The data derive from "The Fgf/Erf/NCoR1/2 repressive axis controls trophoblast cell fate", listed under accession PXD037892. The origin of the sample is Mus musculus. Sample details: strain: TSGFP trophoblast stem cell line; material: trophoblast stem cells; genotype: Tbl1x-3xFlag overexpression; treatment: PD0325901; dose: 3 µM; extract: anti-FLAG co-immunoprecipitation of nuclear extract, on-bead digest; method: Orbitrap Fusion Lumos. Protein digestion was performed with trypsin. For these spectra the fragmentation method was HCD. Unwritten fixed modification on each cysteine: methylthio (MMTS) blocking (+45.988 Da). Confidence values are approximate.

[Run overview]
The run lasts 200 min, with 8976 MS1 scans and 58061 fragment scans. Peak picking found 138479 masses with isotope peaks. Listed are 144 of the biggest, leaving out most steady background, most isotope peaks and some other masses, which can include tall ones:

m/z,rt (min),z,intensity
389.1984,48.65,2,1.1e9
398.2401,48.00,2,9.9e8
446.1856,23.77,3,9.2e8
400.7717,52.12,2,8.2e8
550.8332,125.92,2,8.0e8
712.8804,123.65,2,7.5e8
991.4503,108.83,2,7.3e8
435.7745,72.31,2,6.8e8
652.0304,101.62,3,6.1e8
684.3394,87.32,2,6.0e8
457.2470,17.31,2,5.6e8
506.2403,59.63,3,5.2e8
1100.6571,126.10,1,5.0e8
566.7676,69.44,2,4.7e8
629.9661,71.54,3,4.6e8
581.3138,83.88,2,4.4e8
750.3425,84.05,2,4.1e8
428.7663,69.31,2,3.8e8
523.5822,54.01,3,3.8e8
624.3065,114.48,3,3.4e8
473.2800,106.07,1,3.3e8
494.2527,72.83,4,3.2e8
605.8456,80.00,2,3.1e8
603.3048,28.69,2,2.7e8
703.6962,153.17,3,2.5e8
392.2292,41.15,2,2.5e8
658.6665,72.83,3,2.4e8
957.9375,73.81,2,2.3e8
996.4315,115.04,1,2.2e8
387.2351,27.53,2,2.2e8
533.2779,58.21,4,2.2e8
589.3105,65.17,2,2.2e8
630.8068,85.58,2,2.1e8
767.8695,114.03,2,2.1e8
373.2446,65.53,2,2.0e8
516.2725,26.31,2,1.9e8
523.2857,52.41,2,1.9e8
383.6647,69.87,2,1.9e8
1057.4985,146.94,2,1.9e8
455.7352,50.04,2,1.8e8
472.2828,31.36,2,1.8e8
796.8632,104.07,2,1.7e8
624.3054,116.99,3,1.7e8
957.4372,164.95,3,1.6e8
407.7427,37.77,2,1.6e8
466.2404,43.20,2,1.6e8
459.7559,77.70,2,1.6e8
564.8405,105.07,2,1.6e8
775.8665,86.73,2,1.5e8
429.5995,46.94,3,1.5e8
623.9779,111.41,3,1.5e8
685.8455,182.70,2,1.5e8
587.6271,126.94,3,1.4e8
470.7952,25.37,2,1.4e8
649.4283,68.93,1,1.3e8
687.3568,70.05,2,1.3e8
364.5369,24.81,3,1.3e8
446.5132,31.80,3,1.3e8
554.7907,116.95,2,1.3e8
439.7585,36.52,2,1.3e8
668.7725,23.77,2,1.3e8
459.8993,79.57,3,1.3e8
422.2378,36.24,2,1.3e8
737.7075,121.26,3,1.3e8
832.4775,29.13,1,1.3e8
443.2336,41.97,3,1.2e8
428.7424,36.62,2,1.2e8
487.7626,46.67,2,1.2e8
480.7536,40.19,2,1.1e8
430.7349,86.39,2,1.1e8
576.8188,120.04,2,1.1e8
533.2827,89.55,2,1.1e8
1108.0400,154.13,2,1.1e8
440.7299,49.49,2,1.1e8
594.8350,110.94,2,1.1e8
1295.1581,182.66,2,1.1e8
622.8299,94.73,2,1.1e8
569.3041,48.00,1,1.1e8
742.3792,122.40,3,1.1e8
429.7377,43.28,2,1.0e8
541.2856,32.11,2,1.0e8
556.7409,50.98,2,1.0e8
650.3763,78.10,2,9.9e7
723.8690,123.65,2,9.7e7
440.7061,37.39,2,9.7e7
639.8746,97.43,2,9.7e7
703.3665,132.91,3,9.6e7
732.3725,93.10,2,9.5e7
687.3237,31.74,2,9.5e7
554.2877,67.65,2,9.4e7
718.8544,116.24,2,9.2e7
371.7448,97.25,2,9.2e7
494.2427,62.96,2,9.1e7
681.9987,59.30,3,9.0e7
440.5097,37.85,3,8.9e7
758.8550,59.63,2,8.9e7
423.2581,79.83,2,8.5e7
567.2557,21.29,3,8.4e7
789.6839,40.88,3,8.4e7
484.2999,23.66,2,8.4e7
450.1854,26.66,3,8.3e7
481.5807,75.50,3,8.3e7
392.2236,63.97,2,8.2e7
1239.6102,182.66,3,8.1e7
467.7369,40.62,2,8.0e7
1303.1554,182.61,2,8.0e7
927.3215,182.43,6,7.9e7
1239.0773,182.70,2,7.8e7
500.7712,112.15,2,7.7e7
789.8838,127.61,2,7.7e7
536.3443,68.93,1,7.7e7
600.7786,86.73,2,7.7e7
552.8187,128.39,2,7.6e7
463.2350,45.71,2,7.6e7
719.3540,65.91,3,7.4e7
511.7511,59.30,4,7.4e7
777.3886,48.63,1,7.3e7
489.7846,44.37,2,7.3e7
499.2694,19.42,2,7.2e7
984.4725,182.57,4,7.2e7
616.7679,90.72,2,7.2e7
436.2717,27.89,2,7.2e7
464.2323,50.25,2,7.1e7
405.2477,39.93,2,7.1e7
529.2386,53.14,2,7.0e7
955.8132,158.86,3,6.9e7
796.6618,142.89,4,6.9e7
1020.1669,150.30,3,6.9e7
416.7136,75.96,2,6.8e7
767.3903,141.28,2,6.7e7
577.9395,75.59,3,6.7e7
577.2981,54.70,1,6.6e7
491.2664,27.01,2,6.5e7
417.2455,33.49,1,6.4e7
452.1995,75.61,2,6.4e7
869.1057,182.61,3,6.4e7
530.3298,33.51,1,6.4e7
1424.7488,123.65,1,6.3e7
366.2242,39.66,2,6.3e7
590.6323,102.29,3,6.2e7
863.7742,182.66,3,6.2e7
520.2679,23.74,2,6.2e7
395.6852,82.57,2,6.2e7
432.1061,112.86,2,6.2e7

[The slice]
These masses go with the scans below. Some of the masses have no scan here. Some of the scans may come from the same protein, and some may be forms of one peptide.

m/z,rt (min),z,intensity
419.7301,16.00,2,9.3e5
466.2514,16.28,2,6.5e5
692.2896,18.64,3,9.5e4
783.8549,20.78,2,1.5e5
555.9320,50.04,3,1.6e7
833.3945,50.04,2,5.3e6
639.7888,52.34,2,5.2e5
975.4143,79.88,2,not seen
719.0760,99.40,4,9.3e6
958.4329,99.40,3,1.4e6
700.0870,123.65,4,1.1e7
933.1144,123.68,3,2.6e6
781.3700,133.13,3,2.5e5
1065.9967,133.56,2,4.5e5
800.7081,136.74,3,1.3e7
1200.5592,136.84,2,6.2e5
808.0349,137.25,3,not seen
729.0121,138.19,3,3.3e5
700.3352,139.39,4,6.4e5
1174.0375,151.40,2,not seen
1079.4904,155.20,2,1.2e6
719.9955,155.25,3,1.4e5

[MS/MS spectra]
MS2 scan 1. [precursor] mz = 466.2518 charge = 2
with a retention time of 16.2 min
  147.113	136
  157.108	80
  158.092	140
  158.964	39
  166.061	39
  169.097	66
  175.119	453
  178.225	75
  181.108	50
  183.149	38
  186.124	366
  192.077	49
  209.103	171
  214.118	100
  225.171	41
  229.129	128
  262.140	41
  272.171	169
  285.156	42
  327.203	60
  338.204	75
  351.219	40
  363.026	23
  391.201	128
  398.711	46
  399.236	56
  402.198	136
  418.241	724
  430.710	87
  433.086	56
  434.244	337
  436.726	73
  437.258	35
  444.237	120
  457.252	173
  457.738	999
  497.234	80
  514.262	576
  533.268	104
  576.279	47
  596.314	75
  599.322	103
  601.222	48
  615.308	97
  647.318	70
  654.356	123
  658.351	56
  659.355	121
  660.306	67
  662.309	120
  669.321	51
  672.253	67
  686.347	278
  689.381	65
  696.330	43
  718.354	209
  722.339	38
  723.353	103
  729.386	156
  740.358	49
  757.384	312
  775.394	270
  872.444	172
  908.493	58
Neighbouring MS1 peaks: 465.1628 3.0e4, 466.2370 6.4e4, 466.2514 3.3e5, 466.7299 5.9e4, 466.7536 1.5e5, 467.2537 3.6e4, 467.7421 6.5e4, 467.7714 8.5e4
Labelled peaks:
457.738,prec-NH3^2
418.241,y4
514.262,b4
175.119,y1
757.384,b7
686.347,b6
775.394,y7
729.386,a7
158.092,y1-NH3
229.129,y2-NH3
662.309,y6
533.268,y5
615.308,b5
157.108,y1-H2O
497.234,b4-NH3
658.351,a6
399.236,b3
669.321,b6-NH3
740.358,b7-NH3
Potential peptides: {"RLEDTAAR": "99%"}
Protein: Protein AF-10 (Mllt10, O54826)

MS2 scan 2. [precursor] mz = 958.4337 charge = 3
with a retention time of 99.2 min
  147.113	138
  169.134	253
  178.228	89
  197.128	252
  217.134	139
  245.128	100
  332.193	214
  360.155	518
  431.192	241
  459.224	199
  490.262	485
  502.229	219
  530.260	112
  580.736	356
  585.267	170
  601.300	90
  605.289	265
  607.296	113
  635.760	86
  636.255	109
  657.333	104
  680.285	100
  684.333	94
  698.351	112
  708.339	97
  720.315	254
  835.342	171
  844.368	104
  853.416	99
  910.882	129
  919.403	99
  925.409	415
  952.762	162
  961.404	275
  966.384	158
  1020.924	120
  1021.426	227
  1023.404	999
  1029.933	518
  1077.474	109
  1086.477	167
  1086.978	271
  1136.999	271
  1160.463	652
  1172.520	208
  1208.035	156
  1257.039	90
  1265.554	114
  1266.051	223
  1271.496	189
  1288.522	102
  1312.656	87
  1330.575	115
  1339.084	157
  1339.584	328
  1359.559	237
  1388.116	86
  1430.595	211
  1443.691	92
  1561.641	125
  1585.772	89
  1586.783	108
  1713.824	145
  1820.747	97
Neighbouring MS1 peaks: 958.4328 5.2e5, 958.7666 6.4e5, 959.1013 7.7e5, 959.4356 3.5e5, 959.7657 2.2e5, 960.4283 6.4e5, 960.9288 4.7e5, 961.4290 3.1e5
Labelled peaks:
1023.404,y10
1160.463,y11
1029.933,y20^2
360.155,internal PFD
490.262,y5
925.409,y27^3
580.736,y11^2
1339.584,y26^2+i
961.404,y19^2
1136.999,y22^2
1086.978,y21^2+i
605.289,y6
720.315,y7
169.134,a2
197.128,b2
431.192,internal PFDA
1359.559,y13
1021.426,y20-NH3^2
1266.051,y25^2+i
502.229,internal PFDAA
332.193,y3
1430.595,y14
1172.520,y23^2
459.224,b4
1271.496,y12-NH3
835.342,y8
1086.477,y21^2
952.762,prec-NH3^3
966.384,y9
1339.084,y26^2
1208.035,y24^2
1713.824,b17
217.134,internal PF-CO
147.113,y1
910.882,y18^2
1561.641,y15
1020.924,y20-H2O^2
1330.575,y26-NH3^2
1265.554,y25^2
530.260,b5
636.255,y12-NH3^2
1586.783,b16+i
1288.522,y12
245.128,internal PF
680.285,y13^2
1820.747,y18
684.333,b7-H2O
1443.691,b14
1257.039,y25-NH3^2
601.300,b6
1585.772,b16
1312.656,b13
635.760,y12-H2O^2
Potential peptides: {"VPFDAATLHTSTAMAAQHGMDDDGTGQK": "99%"}
Protein: Gelsolin (Gsn, P13020)

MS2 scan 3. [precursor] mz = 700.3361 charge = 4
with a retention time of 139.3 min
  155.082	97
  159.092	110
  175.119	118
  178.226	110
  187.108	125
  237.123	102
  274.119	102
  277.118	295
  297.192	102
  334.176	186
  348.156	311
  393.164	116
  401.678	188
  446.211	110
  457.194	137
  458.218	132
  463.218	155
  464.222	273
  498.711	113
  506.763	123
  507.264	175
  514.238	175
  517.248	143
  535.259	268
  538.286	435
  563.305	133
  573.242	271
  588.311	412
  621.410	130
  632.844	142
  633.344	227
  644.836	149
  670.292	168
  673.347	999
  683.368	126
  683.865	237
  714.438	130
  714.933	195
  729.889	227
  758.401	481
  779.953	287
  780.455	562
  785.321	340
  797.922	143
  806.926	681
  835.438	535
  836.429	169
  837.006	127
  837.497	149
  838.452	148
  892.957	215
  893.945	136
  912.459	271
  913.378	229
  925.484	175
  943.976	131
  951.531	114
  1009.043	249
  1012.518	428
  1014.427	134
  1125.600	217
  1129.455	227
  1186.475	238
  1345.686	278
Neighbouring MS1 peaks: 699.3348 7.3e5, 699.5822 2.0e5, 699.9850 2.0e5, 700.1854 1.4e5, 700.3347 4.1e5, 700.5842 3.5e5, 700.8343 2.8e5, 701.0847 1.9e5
Labelled peaks:
673.347,y12^2
806.926,y15^2
835.438,y16^2
758.401,y14^2
538.286,y15^3
1012.518,y9
588.311,y5
785.321,b6
1345.686,y12
573.242,b4
1186.475,b10
913.378,b7
1129.455,b9
729.889,y13^2
1125.600,y10
892.957,y17^2
334.176,internal LGY
925.484,y8
670.292,b5
644.836,y11^2
838.452,y7
797.922,y15-H2O^2
457.194,b7^2
1014.427,b8
563.305,y10^2
458.218,b3
506.763,y9^2
175.119,y1
393.164,b6^2
498.711,b8-H2O^2
159.092,imm W
274.119,a2
155.082,internal GP
Potential peptides: {"N[+0.9840]WRDPDQTDGPGLGYLSSHIANVER": "95%"}
Protein: Gelsolin (Gsn, P13020)

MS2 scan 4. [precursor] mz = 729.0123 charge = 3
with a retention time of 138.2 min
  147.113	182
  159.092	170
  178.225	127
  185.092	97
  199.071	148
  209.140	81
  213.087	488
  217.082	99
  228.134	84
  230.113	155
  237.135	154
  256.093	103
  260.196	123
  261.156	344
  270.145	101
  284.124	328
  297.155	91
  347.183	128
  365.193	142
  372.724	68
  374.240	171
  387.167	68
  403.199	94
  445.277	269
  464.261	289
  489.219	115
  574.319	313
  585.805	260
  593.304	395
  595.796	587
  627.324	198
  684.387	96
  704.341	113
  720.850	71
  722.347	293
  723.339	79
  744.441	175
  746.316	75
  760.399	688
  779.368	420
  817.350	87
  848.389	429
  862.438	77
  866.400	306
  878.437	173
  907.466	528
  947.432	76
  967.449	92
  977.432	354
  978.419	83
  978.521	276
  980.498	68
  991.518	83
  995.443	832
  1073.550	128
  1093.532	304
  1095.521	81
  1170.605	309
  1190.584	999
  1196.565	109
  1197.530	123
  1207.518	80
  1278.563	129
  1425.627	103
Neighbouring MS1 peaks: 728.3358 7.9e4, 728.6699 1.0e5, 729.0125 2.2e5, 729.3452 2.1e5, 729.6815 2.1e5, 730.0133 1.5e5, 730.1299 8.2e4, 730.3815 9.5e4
Labelled peaks:
1190.584,y11
995.443,b9
760.399,y7
595.796,y11^2
907.466,y8
213.087,internal PD
848.389,b8-H2O
779.368,b7
593.304,b5
977.432,b9-H2O
261.156,y3
284.124,internal PDA
574.319,y6
866.400,b8
1093.532,y10
722.347,b6
464.261,b4
445.277,y5
147.113,y1
374.240,y4
159.092,imm W
237.135,b2
199.071,internal SE-H2O
365.193,b3
1278.563,b12
347.183,b3-H2O
489.219,b9-H2O^2
704.341,b6-H2O
1425.627,b13
217.082,internal SE
185.092,internal PD-CO
967.449,a9
297.155,b5^2
228.134,internal VQ
978.419,b9-NH3
209.140,a2
1207.518,b11
723.339,prec-NH3^3
746.316,internal PDAFWE
387.167,internal WEA
Potential peptides: {"HVQVEEGSEPDAFWEALGGK": "99%"}
Protein: Gelsolin (Gsn, P13020)

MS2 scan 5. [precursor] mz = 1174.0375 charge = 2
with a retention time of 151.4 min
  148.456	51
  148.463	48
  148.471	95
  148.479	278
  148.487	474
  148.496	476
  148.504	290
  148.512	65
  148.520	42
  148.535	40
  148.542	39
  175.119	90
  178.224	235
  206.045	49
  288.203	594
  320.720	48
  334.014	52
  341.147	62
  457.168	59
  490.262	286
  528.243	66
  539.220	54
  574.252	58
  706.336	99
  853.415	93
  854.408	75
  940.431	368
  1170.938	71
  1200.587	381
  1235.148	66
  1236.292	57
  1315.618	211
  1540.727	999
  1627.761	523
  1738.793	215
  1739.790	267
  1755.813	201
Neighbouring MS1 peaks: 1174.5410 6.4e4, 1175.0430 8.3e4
Labelled peaks:
1540.727,y13
288.203,y2
1627.761,y14
1200.587,y10
940.431,y8
490.262,y4
1739.790,y15-NH3+i
1738.793,y15-NH3
1315.618,y11
1755.813,y15
706.336,y6
175.119,y1
341.147,internal PQD
574.252,b7-H2O
Potential peptides: {"SSSGSSVQSPQDFLSFTDSDLR": "99%"}
Protein: Protein AF-10 (Mllt10, O54826)

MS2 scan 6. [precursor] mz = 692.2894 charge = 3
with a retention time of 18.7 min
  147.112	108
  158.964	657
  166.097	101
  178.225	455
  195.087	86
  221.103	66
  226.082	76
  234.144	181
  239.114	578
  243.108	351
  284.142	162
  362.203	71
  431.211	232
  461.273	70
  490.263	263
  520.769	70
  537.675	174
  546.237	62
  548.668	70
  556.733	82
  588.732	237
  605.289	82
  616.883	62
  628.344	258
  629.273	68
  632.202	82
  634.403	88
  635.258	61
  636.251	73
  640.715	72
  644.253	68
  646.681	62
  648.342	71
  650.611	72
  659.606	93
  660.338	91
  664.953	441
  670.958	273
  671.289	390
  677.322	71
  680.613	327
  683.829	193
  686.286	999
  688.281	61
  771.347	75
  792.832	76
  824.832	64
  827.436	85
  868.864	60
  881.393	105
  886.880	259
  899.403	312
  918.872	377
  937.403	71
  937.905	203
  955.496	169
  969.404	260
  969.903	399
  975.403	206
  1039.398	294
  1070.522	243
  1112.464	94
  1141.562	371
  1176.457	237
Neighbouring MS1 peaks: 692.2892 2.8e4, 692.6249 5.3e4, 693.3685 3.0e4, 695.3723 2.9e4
Compared with scan 2, the neutral mass is about 798.43 Da lighter. Recurring here: scan 2's y1, y5 and y6.
Labelled peaks:
686.286,prec-H2O^3
239.114,b2
969.903,y19^2+i
671.289,prec-CH4SO^3+i
918.872,y18^2
899.403,b9
1039.398,y10
670.958,prec-CH4SO^3
490.263,y5
969.404,y19^2
886.880,y18-CH4SO^2
1176.457,y11
588.732,y11^2
975.403,y10-CH4SO
147.112,y1
881.393,b9-H2O
1112.464,y11-CH4SO
556.733,y11-CH4SO^2
605.289,y6
771.347,b8
937.403,y19-CH4SO^2
629.273,b6
644.253,y12-NH3^2
221.103,b2-H2O
824.832,y16^2
688.281,y13^2
Potential peptides: {"HTSTAMAAQHGM[+15.9949]DDDGTGQK": "99%"}
Protein: Gelsolin (Gsn, P13020)

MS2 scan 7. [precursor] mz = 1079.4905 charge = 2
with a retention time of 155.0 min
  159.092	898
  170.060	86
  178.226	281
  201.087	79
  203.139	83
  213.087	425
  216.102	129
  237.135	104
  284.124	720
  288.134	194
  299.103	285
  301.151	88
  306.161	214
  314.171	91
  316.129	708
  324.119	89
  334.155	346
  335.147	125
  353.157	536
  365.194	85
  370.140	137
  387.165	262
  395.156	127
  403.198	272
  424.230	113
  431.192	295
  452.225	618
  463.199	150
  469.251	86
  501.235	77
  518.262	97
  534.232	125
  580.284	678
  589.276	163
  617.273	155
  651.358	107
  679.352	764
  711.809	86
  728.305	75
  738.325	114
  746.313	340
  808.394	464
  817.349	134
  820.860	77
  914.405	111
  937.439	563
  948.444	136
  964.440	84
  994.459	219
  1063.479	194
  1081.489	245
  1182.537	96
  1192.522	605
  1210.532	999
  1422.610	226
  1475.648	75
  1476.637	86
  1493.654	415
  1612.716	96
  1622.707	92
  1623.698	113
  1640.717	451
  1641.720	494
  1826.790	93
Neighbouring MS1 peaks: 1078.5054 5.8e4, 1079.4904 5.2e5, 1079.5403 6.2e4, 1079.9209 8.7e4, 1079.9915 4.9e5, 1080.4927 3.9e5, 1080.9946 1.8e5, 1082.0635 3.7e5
Labelled peaks:
1210.532,b11
159.092,imm W
679.352,b6
284.124,internal PDA
316.129,internal WE
580.284,b5
452.225,b4
1192.522,b11-H2O
937.439,b8
353.157,b3
1641.720,b15+i
808.394,b7
1640.717,b15
213.087,internal PD
1493.654,b14
334.155,internal FW
746.313,internal PDAFWE
431.192,internal PDAF
387.165,internal WEA
1081.489,b10
1422.610,b13
994.459,b9
306.161,internal FW-CO
288.134,internal WE-CO
1063.479,b10-H2O
617.273,internal PDAFW
463.199,internal FWE
948.444,y8
335.147,b3-H2O
534.232,internal AFWE
738.325,b14-H2O^2
1623.698,b15-NH3
424.230,a4
651.358,a6
237.135,internal HV
518.262,y4
1182.537,a11
1612.716,a15
1826.790,b16
1622.707,b15-H2O
314.171,y3-H2O
711.809,b13^2
365.194,internal QHV
203.139,y2
201.087,internal EA
820.860,b15^2
1475.648,b14-H2O
Potential peptides: {"SQHVQVEEGSEPDAFWEAL": "99%"}
Protein: Gelsolin (Gsn, P13020)

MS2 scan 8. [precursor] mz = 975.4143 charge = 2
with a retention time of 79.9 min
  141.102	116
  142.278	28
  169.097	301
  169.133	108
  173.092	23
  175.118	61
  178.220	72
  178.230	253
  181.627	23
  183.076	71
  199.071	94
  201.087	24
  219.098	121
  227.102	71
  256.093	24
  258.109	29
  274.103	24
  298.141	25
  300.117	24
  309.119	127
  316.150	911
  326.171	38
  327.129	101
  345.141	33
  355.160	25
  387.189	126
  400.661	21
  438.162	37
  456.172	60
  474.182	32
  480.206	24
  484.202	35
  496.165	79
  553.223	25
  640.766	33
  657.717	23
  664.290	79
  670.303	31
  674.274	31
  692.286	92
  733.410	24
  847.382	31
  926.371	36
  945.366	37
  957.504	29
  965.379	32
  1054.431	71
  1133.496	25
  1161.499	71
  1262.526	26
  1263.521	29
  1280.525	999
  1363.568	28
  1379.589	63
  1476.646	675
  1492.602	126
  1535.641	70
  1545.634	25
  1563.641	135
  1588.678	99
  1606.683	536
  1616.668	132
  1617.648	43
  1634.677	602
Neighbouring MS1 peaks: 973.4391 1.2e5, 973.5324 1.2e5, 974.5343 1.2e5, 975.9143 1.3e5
Labelled peaks: none made
Potential peptides: not identified

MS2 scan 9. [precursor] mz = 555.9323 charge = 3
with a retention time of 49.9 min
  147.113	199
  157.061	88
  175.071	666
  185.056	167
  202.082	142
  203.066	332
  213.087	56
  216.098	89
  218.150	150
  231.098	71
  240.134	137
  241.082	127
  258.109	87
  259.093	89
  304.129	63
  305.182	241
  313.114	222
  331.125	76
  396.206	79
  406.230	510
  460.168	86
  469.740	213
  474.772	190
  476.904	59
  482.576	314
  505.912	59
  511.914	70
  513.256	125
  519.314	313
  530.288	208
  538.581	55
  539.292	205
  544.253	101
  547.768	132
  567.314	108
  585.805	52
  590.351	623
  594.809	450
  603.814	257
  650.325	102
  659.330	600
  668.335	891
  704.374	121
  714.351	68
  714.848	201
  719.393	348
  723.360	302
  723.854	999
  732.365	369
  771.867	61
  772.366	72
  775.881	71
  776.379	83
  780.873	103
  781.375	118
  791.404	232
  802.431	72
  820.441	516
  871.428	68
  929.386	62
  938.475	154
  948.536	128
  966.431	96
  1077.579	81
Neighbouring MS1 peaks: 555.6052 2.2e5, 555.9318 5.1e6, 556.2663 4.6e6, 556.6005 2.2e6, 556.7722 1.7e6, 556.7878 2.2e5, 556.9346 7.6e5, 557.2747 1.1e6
Labelled peaks:
723.854,y13-NH3^2
668.335,y12^2
175.071,a2
590.351,y6
659.330,y12-H2O^2
820.441,y8
406.230,y4
594.809,y11-H2O^2
732.365,y13^2
719.393,y7
203.066,b2
519.314,y5
723.360,y13-H2O^2
603.814,y11^2
305.182,y3
313.114,b3-H2O
530.288,y10-H2O^2
539.292,y10^2
147.113,y1
474.772,y9^2
185.056,b2-H2O
218.150,y2
948.536,y9
241.082,internal EE-H2O
216.098,internal SQ
259.093,internal EE
258.109,internal QE
460.168,b4
776.379,y14^2+i
1077.579,y10
331.125,b3
802.431,y8-H2O
231.098,internal TE
775.881,y14^2
929.386,b8-H2O
213.087,internal TE-H2O
Potential peptides: {"DSQEEEKTEALTSAK": "99%"}
Protein: Gelsolin (Gsn, P13020)
Probably co-isolated: SSFSHYSGLK, 2+, precursor 556.77. Ions: y5 567.314, y6 704.374, y7 791.404, y8 938.475, b9 966.431

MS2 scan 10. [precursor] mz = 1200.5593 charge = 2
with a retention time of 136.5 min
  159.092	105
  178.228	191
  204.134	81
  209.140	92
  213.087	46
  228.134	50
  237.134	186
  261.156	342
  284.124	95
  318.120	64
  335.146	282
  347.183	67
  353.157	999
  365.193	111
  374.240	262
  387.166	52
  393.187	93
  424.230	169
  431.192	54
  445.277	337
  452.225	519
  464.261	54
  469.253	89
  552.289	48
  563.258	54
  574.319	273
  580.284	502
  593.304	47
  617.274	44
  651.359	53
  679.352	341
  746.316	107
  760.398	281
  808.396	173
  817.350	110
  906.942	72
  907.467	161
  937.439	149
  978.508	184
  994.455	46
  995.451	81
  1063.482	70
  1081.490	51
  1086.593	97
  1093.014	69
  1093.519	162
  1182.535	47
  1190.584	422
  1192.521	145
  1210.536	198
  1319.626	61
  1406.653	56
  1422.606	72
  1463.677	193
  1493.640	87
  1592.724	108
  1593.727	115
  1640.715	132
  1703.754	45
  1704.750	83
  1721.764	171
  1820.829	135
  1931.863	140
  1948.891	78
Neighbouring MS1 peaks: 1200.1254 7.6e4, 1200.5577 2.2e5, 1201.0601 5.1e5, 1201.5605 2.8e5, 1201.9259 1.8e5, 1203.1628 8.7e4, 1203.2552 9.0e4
Relative to scan 4, the neutral mass is about 215.09 Da heavier. Shared peaks include that scan's y3, y4, y5, y6, y7, y8 and y11. Moved by the same mass: scan 4's b2 to 452.225 (b4 here), b3 to 580.284 (b5 here), b4 to 679.352 (b6 here), b5 to 808.396 (b7 here), b6 to 937.439 (b8 here).
Labelled peaks:
353.157,b3
452.225,b4
580.284,b5
1190.584,y11
261.156,y3
679.352,b6
445.277,y5
335.146,b3-H2O
760.398,y7
574.319,y6
374.240,y4
1210.536,b11
1463.677,y14
237.134,internal HV
978.508,y9
808.396,b7
1721.764,y16
424.230,a4
1093.519,y20^2+i
907.467,y8
937.439,b8
1192.521,b11-H2O
1931.863,y18-NH3
1820.829,y17
1640.715,b15
1593.727,y15+i
365.193,internal QHV
1592.724,y15
746.316,internal PDAFWE
159.092,imm W
284.124,internal PDA
209.140,internal HV-CO
1493.640,b14
1704.750,y16-NH3
204.134,y2
1948.891,y18
1422.606,b13
1063.482,b10-H2O
1093.014,y20^2
1319.626,y12
1406.653,y13
563.258,b5-NH3
431.192,internal PDAF
464.261,internal HVQV
651.359,a6
387.166,internal WEA
1081.490,b10
228.134,internal VQ
552.289,a5
1182.535,a11
213.087,internal PD
994.455,b9
1703.754,y16-H2O
617.274,internal PDAFW
Potential peptides: {"SQHVQVEEGSEPDAFWEALGGK": "99%"}
Protein: Gelsolin (Gsn, P13020)

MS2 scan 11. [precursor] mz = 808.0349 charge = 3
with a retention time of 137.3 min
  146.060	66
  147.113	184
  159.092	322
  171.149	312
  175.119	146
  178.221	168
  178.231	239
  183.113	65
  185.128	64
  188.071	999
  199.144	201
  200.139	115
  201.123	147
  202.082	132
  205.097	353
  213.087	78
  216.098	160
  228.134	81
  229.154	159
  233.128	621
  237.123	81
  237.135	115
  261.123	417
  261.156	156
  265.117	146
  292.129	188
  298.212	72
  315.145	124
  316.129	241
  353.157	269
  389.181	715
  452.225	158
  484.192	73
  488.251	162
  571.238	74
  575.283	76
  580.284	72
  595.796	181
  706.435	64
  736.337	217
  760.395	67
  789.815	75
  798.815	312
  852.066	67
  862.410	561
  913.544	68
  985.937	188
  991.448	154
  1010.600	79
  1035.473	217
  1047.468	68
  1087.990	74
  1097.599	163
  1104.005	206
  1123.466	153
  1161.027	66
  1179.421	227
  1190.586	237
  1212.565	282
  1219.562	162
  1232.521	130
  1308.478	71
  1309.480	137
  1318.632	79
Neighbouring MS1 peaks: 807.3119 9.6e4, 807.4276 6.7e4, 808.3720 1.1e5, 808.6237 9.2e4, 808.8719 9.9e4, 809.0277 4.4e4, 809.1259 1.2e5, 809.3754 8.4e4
Labelled peaks: none made
Potential peptides: none found

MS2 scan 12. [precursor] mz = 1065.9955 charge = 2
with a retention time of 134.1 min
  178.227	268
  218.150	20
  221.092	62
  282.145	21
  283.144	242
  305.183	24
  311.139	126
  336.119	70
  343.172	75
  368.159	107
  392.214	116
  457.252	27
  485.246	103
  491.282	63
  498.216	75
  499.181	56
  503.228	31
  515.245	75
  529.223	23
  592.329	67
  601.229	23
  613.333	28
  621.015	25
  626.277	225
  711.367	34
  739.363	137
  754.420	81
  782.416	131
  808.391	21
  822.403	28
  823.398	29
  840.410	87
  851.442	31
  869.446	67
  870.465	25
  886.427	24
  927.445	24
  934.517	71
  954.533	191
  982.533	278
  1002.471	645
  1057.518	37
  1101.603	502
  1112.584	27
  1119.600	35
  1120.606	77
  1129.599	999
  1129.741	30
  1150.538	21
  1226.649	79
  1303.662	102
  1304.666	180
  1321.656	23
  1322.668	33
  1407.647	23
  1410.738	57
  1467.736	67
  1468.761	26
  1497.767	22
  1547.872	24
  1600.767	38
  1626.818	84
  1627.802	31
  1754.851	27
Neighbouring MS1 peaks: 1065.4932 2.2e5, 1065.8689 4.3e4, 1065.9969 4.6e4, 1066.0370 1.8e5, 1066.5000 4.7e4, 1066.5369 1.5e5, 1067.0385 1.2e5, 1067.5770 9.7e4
Labelled peaks: none made
Potential peptides: unassigned

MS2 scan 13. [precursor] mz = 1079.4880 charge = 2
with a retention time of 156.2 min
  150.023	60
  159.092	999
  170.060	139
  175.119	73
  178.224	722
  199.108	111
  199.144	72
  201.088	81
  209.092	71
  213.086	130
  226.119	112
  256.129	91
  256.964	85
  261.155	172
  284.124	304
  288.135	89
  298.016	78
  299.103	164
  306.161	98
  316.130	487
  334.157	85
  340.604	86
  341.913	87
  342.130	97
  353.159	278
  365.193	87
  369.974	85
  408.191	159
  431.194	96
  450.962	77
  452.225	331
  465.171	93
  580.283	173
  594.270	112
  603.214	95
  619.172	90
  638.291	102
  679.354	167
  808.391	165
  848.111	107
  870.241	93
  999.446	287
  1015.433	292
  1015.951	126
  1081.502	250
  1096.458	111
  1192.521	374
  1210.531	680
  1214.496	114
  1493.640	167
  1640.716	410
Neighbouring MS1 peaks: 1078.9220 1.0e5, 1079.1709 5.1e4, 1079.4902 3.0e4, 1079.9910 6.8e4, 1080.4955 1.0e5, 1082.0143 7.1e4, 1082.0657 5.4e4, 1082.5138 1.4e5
Same precursor as scan 7. The peaks in common include scan 7's b4, b5, b6, b7, b10, b11, b14 and b15.
Labelled peaks:
159.092,imm W
1210.531,b11
316.130,internal WE
1640.716,b15
1192.521,b11-H2O
452.225,b4
284.124,internal PDA
353.159,b3
1081.502,b10
580.283,b5
1493.640,b14
679.354,b6
808.391,b7
213.086,internal PD
306.161,internal FW-CO
342.130,internal EPD
431.194,internal PDAF
288.135,internal WE-CO
365.193,internal QHV
334.157,internal FW
201.088,internal EA
Potential peptides: {"SQHVQVEEGSEPDAFWEAL": "99%"}
Protein: Gelsolin (Gsn, P13020)

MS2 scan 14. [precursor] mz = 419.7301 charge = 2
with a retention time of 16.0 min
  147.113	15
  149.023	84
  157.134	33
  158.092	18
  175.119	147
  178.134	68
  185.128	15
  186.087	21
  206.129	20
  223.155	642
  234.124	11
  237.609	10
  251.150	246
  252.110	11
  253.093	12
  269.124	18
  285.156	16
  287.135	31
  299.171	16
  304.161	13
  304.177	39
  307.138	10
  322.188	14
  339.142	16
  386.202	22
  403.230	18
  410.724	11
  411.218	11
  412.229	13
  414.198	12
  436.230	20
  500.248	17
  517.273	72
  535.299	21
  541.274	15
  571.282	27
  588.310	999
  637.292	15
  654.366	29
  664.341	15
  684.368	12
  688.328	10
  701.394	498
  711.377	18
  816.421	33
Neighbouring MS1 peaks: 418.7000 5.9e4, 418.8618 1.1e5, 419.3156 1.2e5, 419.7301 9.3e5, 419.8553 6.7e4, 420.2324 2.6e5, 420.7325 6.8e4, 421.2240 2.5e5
Labelled peaks:
588.310,y5
223.155,a2
701.394,y6
251.150,b2
175.119,y1
517.273,y4
304.177,b3-H2O
157.134,internal IA-CO
287.135,y2-NH3
571.282,y5-NH3
386.202,y3-NH3
535.299,b5
186.087,internal AN
436.230,b4
403.230,y3
158.092,y1-NH3
500.248,y4-NH3
285.156,internal ANV
299.171,internal IAN
185.128,internal IA
664.341,b6
322.188,b3
304.161,y2
684.368,y6-NH3
414.198,internal ANVE
410.724,prec-H2O^2
411.218,prec-NH3^2
Potential peptides: {"HIANVER": "99%"}
Protein: Gelsolin (Gsn, P13020)

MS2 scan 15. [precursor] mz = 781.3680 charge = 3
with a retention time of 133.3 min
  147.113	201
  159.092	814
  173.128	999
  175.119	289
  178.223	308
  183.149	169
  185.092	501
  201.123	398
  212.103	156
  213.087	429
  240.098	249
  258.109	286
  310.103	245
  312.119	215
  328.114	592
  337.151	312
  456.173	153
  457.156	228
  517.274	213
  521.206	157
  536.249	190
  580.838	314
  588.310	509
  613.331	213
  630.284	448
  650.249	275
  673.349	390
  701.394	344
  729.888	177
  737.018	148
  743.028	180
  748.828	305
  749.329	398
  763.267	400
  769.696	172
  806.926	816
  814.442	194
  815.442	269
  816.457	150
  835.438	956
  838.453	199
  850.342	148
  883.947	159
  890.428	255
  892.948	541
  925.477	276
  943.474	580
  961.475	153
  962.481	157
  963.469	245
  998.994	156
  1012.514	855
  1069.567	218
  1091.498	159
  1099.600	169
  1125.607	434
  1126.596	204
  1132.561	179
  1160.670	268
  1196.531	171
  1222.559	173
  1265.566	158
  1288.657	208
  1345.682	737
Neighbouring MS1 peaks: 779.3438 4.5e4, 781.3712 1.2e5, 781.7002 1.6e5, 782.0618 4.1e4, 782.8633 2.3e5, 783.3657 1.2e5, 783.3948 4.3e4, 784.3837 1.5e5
Compared with scan 3, this peptide measures about 456.23 Da lighter. Recurring here: that scan's y9, y10, y12, y12^2, y13^2, y15^2, y16^2 and y17^2. Shifted by that mass: that scan's b7 to 457.156 (b4 here).
Labelled peaks:
173.128,internal LS-CO
835.438,y16^2
1012.514,y9
806.926,y15^2
1345.682,y12
328.114,b3
943.474,y18^2
892.948,y17^2
588.310,y5
185.092,a2
1125.607,y10
213.087,b2
201.123,internal LS
673.349,y12^2
701.394,y6
175.119,y1
925.477,y8
310.103,b3-H2O
457.156,b4
517.274,y4
1288.657,y11
838.453,y7
743.028,y21^3
729.888,y13^2
883.947,y17-H2O^2
212.103,internal GPG
998.994,y19-H2O^2
Potential peptides: {"DPDQ[+0.9840]TDGPGLGYLSSHIANVER": "95%"}
Protein: Gelsolin (Gsn, P13020)

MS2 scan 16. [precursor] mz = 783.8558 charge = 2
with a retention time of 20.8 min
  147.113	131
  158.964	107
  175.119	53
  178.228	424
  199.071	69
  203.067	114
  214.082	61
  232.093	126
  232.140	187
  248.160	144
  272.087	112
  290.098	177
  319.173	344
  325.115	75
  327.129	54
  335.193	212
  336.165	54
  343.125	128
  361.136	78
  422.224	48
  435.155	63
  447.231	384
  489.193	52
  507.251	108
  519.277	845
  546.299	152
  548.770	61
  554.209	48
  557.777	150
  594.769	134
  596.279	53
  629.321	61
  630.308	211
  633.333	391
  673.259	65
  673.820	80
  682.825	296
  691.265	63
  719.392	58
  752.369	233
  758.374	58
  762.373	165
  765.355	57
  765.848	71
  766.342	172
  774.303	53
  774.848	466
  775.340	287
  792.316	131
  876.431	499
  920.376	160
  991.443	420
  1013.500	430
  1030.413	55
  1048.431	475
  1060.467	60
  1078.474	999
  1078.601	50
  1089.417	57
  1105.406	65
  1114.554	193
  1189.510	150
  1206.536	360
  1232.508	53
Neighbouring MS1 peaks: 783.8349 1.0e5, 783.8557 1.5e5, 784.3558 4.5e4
Labelled peaks:
519.277,y5
1048.431,b9
774.848,prec-H2O^2
1013.500,y9
682.825,y12^2
775.340,prec-NH3^2
335.193,y3
630.308,y6-NH3
1114.554,y10
290.098,b3
920.376,b8
557.777,y10^2
248.160,y2
792.316,b7
147.113,y1
203.067,b2
272.087,b3-H2O
507.251,y9^2
673.820,y12-H2O^2
673.259,b6-H2O
435.155,b4-H2O
691.265,b6
629.321,y6-H2O
548.770,y10-H2O^2
758.374,y7-NH3
1030.413,b9-H2O
774.303,b7-H2O
1232.508,b11
554.209,b5
422.224,y4
Potential peptides: {"SDSYTHTQQPSSTK": "99%"}
Protein: Protein AF-10 (Mllt10, O54826)

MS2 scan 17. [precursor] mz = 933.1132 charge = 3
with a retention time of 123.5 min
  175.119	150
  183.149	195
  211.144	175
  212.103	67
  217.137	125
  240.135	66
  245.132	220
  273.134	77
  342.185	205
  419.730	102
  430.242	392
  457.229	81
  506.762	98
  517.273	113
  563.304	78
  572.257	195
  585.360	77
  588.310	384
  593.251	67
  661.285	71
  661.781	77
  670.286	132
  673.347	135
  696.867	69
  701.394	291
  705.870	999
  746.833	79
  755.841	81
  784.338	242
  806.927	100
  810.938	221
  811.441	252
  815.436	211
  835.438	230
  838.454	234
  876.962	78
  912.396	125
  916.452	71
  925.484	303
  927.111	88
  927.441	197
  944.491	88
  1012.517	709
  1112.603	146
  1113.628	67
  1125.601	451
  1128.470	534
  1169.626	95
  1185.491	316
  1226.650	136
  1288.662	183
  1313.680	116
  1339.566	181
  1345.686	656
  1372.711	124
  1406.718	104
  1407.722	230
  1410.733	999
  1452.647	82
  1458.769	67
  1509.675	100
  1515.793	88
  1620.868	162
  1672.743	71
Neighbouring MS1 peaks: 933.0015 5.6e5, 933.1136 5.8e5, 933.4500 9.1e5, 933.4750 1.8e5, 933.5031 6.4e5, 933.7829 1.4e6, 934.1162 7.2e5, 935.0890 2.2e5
Compared with scan 3, the neutral mass is about 1.00 Da lighter. Shared peaks include scan 3's y9, y9^2, y10, y10^2, y12, y12^2, y15^2 and y16^2. Moved by the same mass: that scan's b3 to 457.229, b4 to 572.257, b6 to 784.338, b7 to 912.396, b9 to 1128.470.
Labelled peaks:
1012.517,y9
1345.686,y12
1128.470,b9
1125.601,y10
588.310,y5
1185.491,b10
925.484,y8
701.394,y6
784.338,b6
838.454,y7
835.438,y16^2
927.441,prec-NH3^3
572.257,b4
1288.662,y11
1339.566,b12
175.119,y1
673.347,y12^2
670.286,b12^2
912.396,b7
517.273,y4
419.730,y7^2
806.927,y15^2
1509.675,b14
506.762,y9^2
1515.793,y14
927.111,prec-H2O^3
1452.647,b13
457.229,b3
746.833,b14-NH3^2
563.304,y10^2
273.134,a2
661.781,b12-H2O^2+i
1672.743,b15
661.285,b12-H2O^2
593.251,b10^2
212.103,internal GPG
1458.769,y13
Potential peptides: {"NWRDPDQTDGPGLGYLSSHIANVER": "99%"}
Protein: Gelsolin (Gsn, P13020)
Probably co-isolated: IMPLPSGGPSISQGLPASR, 2+, precursor 933.00. Ions: b2 245.132, b3 342.185, y4 430.242, y8 815.436, y11 1112.603, y12 1169.626, y13 1226.650, y14 1313.680, y15 1410.733, y17 1620.868

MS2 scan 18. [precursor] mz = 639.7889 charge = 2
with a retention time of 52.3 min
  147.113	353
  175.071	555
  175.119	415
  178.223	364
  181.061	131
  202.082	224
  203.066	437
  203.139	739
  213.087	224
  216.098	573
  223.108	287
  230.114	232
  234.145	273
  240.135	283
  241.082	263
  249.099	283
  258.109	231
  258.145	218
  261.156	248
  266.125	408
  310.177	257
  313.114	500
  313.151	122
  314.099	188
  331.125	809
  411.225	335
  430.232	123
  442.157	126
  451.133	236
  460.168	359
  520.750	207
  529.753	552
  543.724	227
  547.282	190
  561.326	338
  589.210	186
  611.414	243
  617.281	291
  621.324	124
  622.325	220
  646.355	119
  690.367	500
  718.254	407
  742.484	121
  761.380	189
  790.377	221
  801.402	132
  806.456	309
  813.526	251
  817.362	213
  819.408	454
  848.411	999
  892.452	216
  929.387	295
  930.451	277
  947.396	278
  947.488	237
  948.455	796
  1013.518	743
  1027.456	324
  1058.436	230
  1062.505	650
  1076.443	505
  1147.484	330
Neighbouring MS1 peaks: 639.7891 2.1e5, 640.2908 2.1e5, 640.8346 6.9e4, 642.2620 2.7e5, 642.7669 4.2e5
Compared with scan 9, this peptide measures about 387.21 Da lighter. Recurring here: that scan's b2, b3 and b4. Shifted by that mass: scan 9's y6 to 203.139 (y2 here), y9 to 561.326 (y5 here), y10 to 690.367 (y6 here).
Labelled peaks:
331.125,b3
948.455,y8
203.139,y2
216.098,internal SQ
175.071,a2
529.753,y9-H2O^2
1076.443,b9
690.367,y6
313.114,b3-H2O
819.408,y7
203.066,b2
718.254,b6
460.168,b4
561.326,y5
1147.484,b10
929.387,b8-H2O
240.135,internal EK-H2O
947.396,b8
230.114,internal QE-CO
258.109,internal QE
1058.436,b9-H2O
258.145,internal EK
314.099,b3-NH3
589.210,b5
801.402,y7-H2O
442.157,b4-H2O
430.232,internal KTEA
Potential peptides: {"DSQEEEKTEAL": "99%"}
Protein: Gelsolin (Gsn, P13020)

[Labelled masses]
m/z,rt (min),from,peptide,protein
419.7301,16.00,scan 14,HIANVER,Gsn
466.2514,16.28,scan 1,RLEDTAAR,Mllt10
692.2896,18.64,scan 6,HTSTAMAAQHGM[+15.9949]DDDGTGQK,Gsn
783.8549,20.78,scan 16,SDSYTHTQQPSSTK,Mllt10
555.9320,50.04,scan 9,DSQEEEKTEALTSAK,Gsn
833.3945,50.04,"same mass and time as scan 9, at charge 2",DSQEEEKTEALTSAK,Gsn
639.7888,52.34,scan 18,DSQEEEKTEAL,Gsn
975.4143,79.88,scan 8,unassigned,-
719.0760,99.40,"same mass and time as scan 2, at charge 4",VPFDAATLHTSTAMAAQHGMDDDGTGQK,Gsn
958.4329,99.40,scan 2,VPFDAATLHTSTAMAAQHGMDDDGTGQK,Gsn
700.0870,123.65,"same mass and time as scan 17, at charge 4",NWRDPDQTDGPGLGYLSSHIANVER,Gsn
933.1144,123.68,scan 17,NWRDPDQTDGPGLGYLSSHIANVER,Gsn
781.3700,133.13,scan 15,DPDQ[+0.9840]TDGPGLGYLSSHIANVER,Gsn
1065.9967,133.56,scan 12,unassigned,-
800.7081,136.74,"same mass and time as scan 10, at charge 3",SQHVQVEEGSEPDAFWEALGGK,Gsn
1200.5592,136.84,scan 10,SQHVQVEEGSEPDAFWEALGGK,Gsn
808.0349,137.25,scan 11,unassigned,-
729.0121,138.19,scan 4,HVQVEEGSEPDAFWEALGGK,Gsn
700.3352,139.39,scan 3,N[+0.9840]WRDPDQTDGPGLGYLSSHIANVER,Gsn
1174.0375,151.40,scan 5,SSSGSSVQSPQDFLSFTDSDLR,Mllt10
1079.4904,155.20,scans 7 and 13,SQHVQVEEGSEPDAFWEAL,Gsn
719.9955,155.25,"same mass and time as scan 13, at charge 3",SQHVQVEEGSEPDAFWEAL,Gsn

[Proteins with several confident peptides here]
- Scans 1, 5 and 16: 3 peptides of Protein AF-10 (Mllt10, O54826). These scans cover residues 281-288 and 362-397 of its 1068 residues.
- Scans 2, 3, 4, 6, 7, 9, 10, 13, 14, 15, 17 and 18: 10 peptides of Gelsolin (Gsn, P13020). These scans cover residues 393-445, 625-646 and 712-726 of its 780 residues.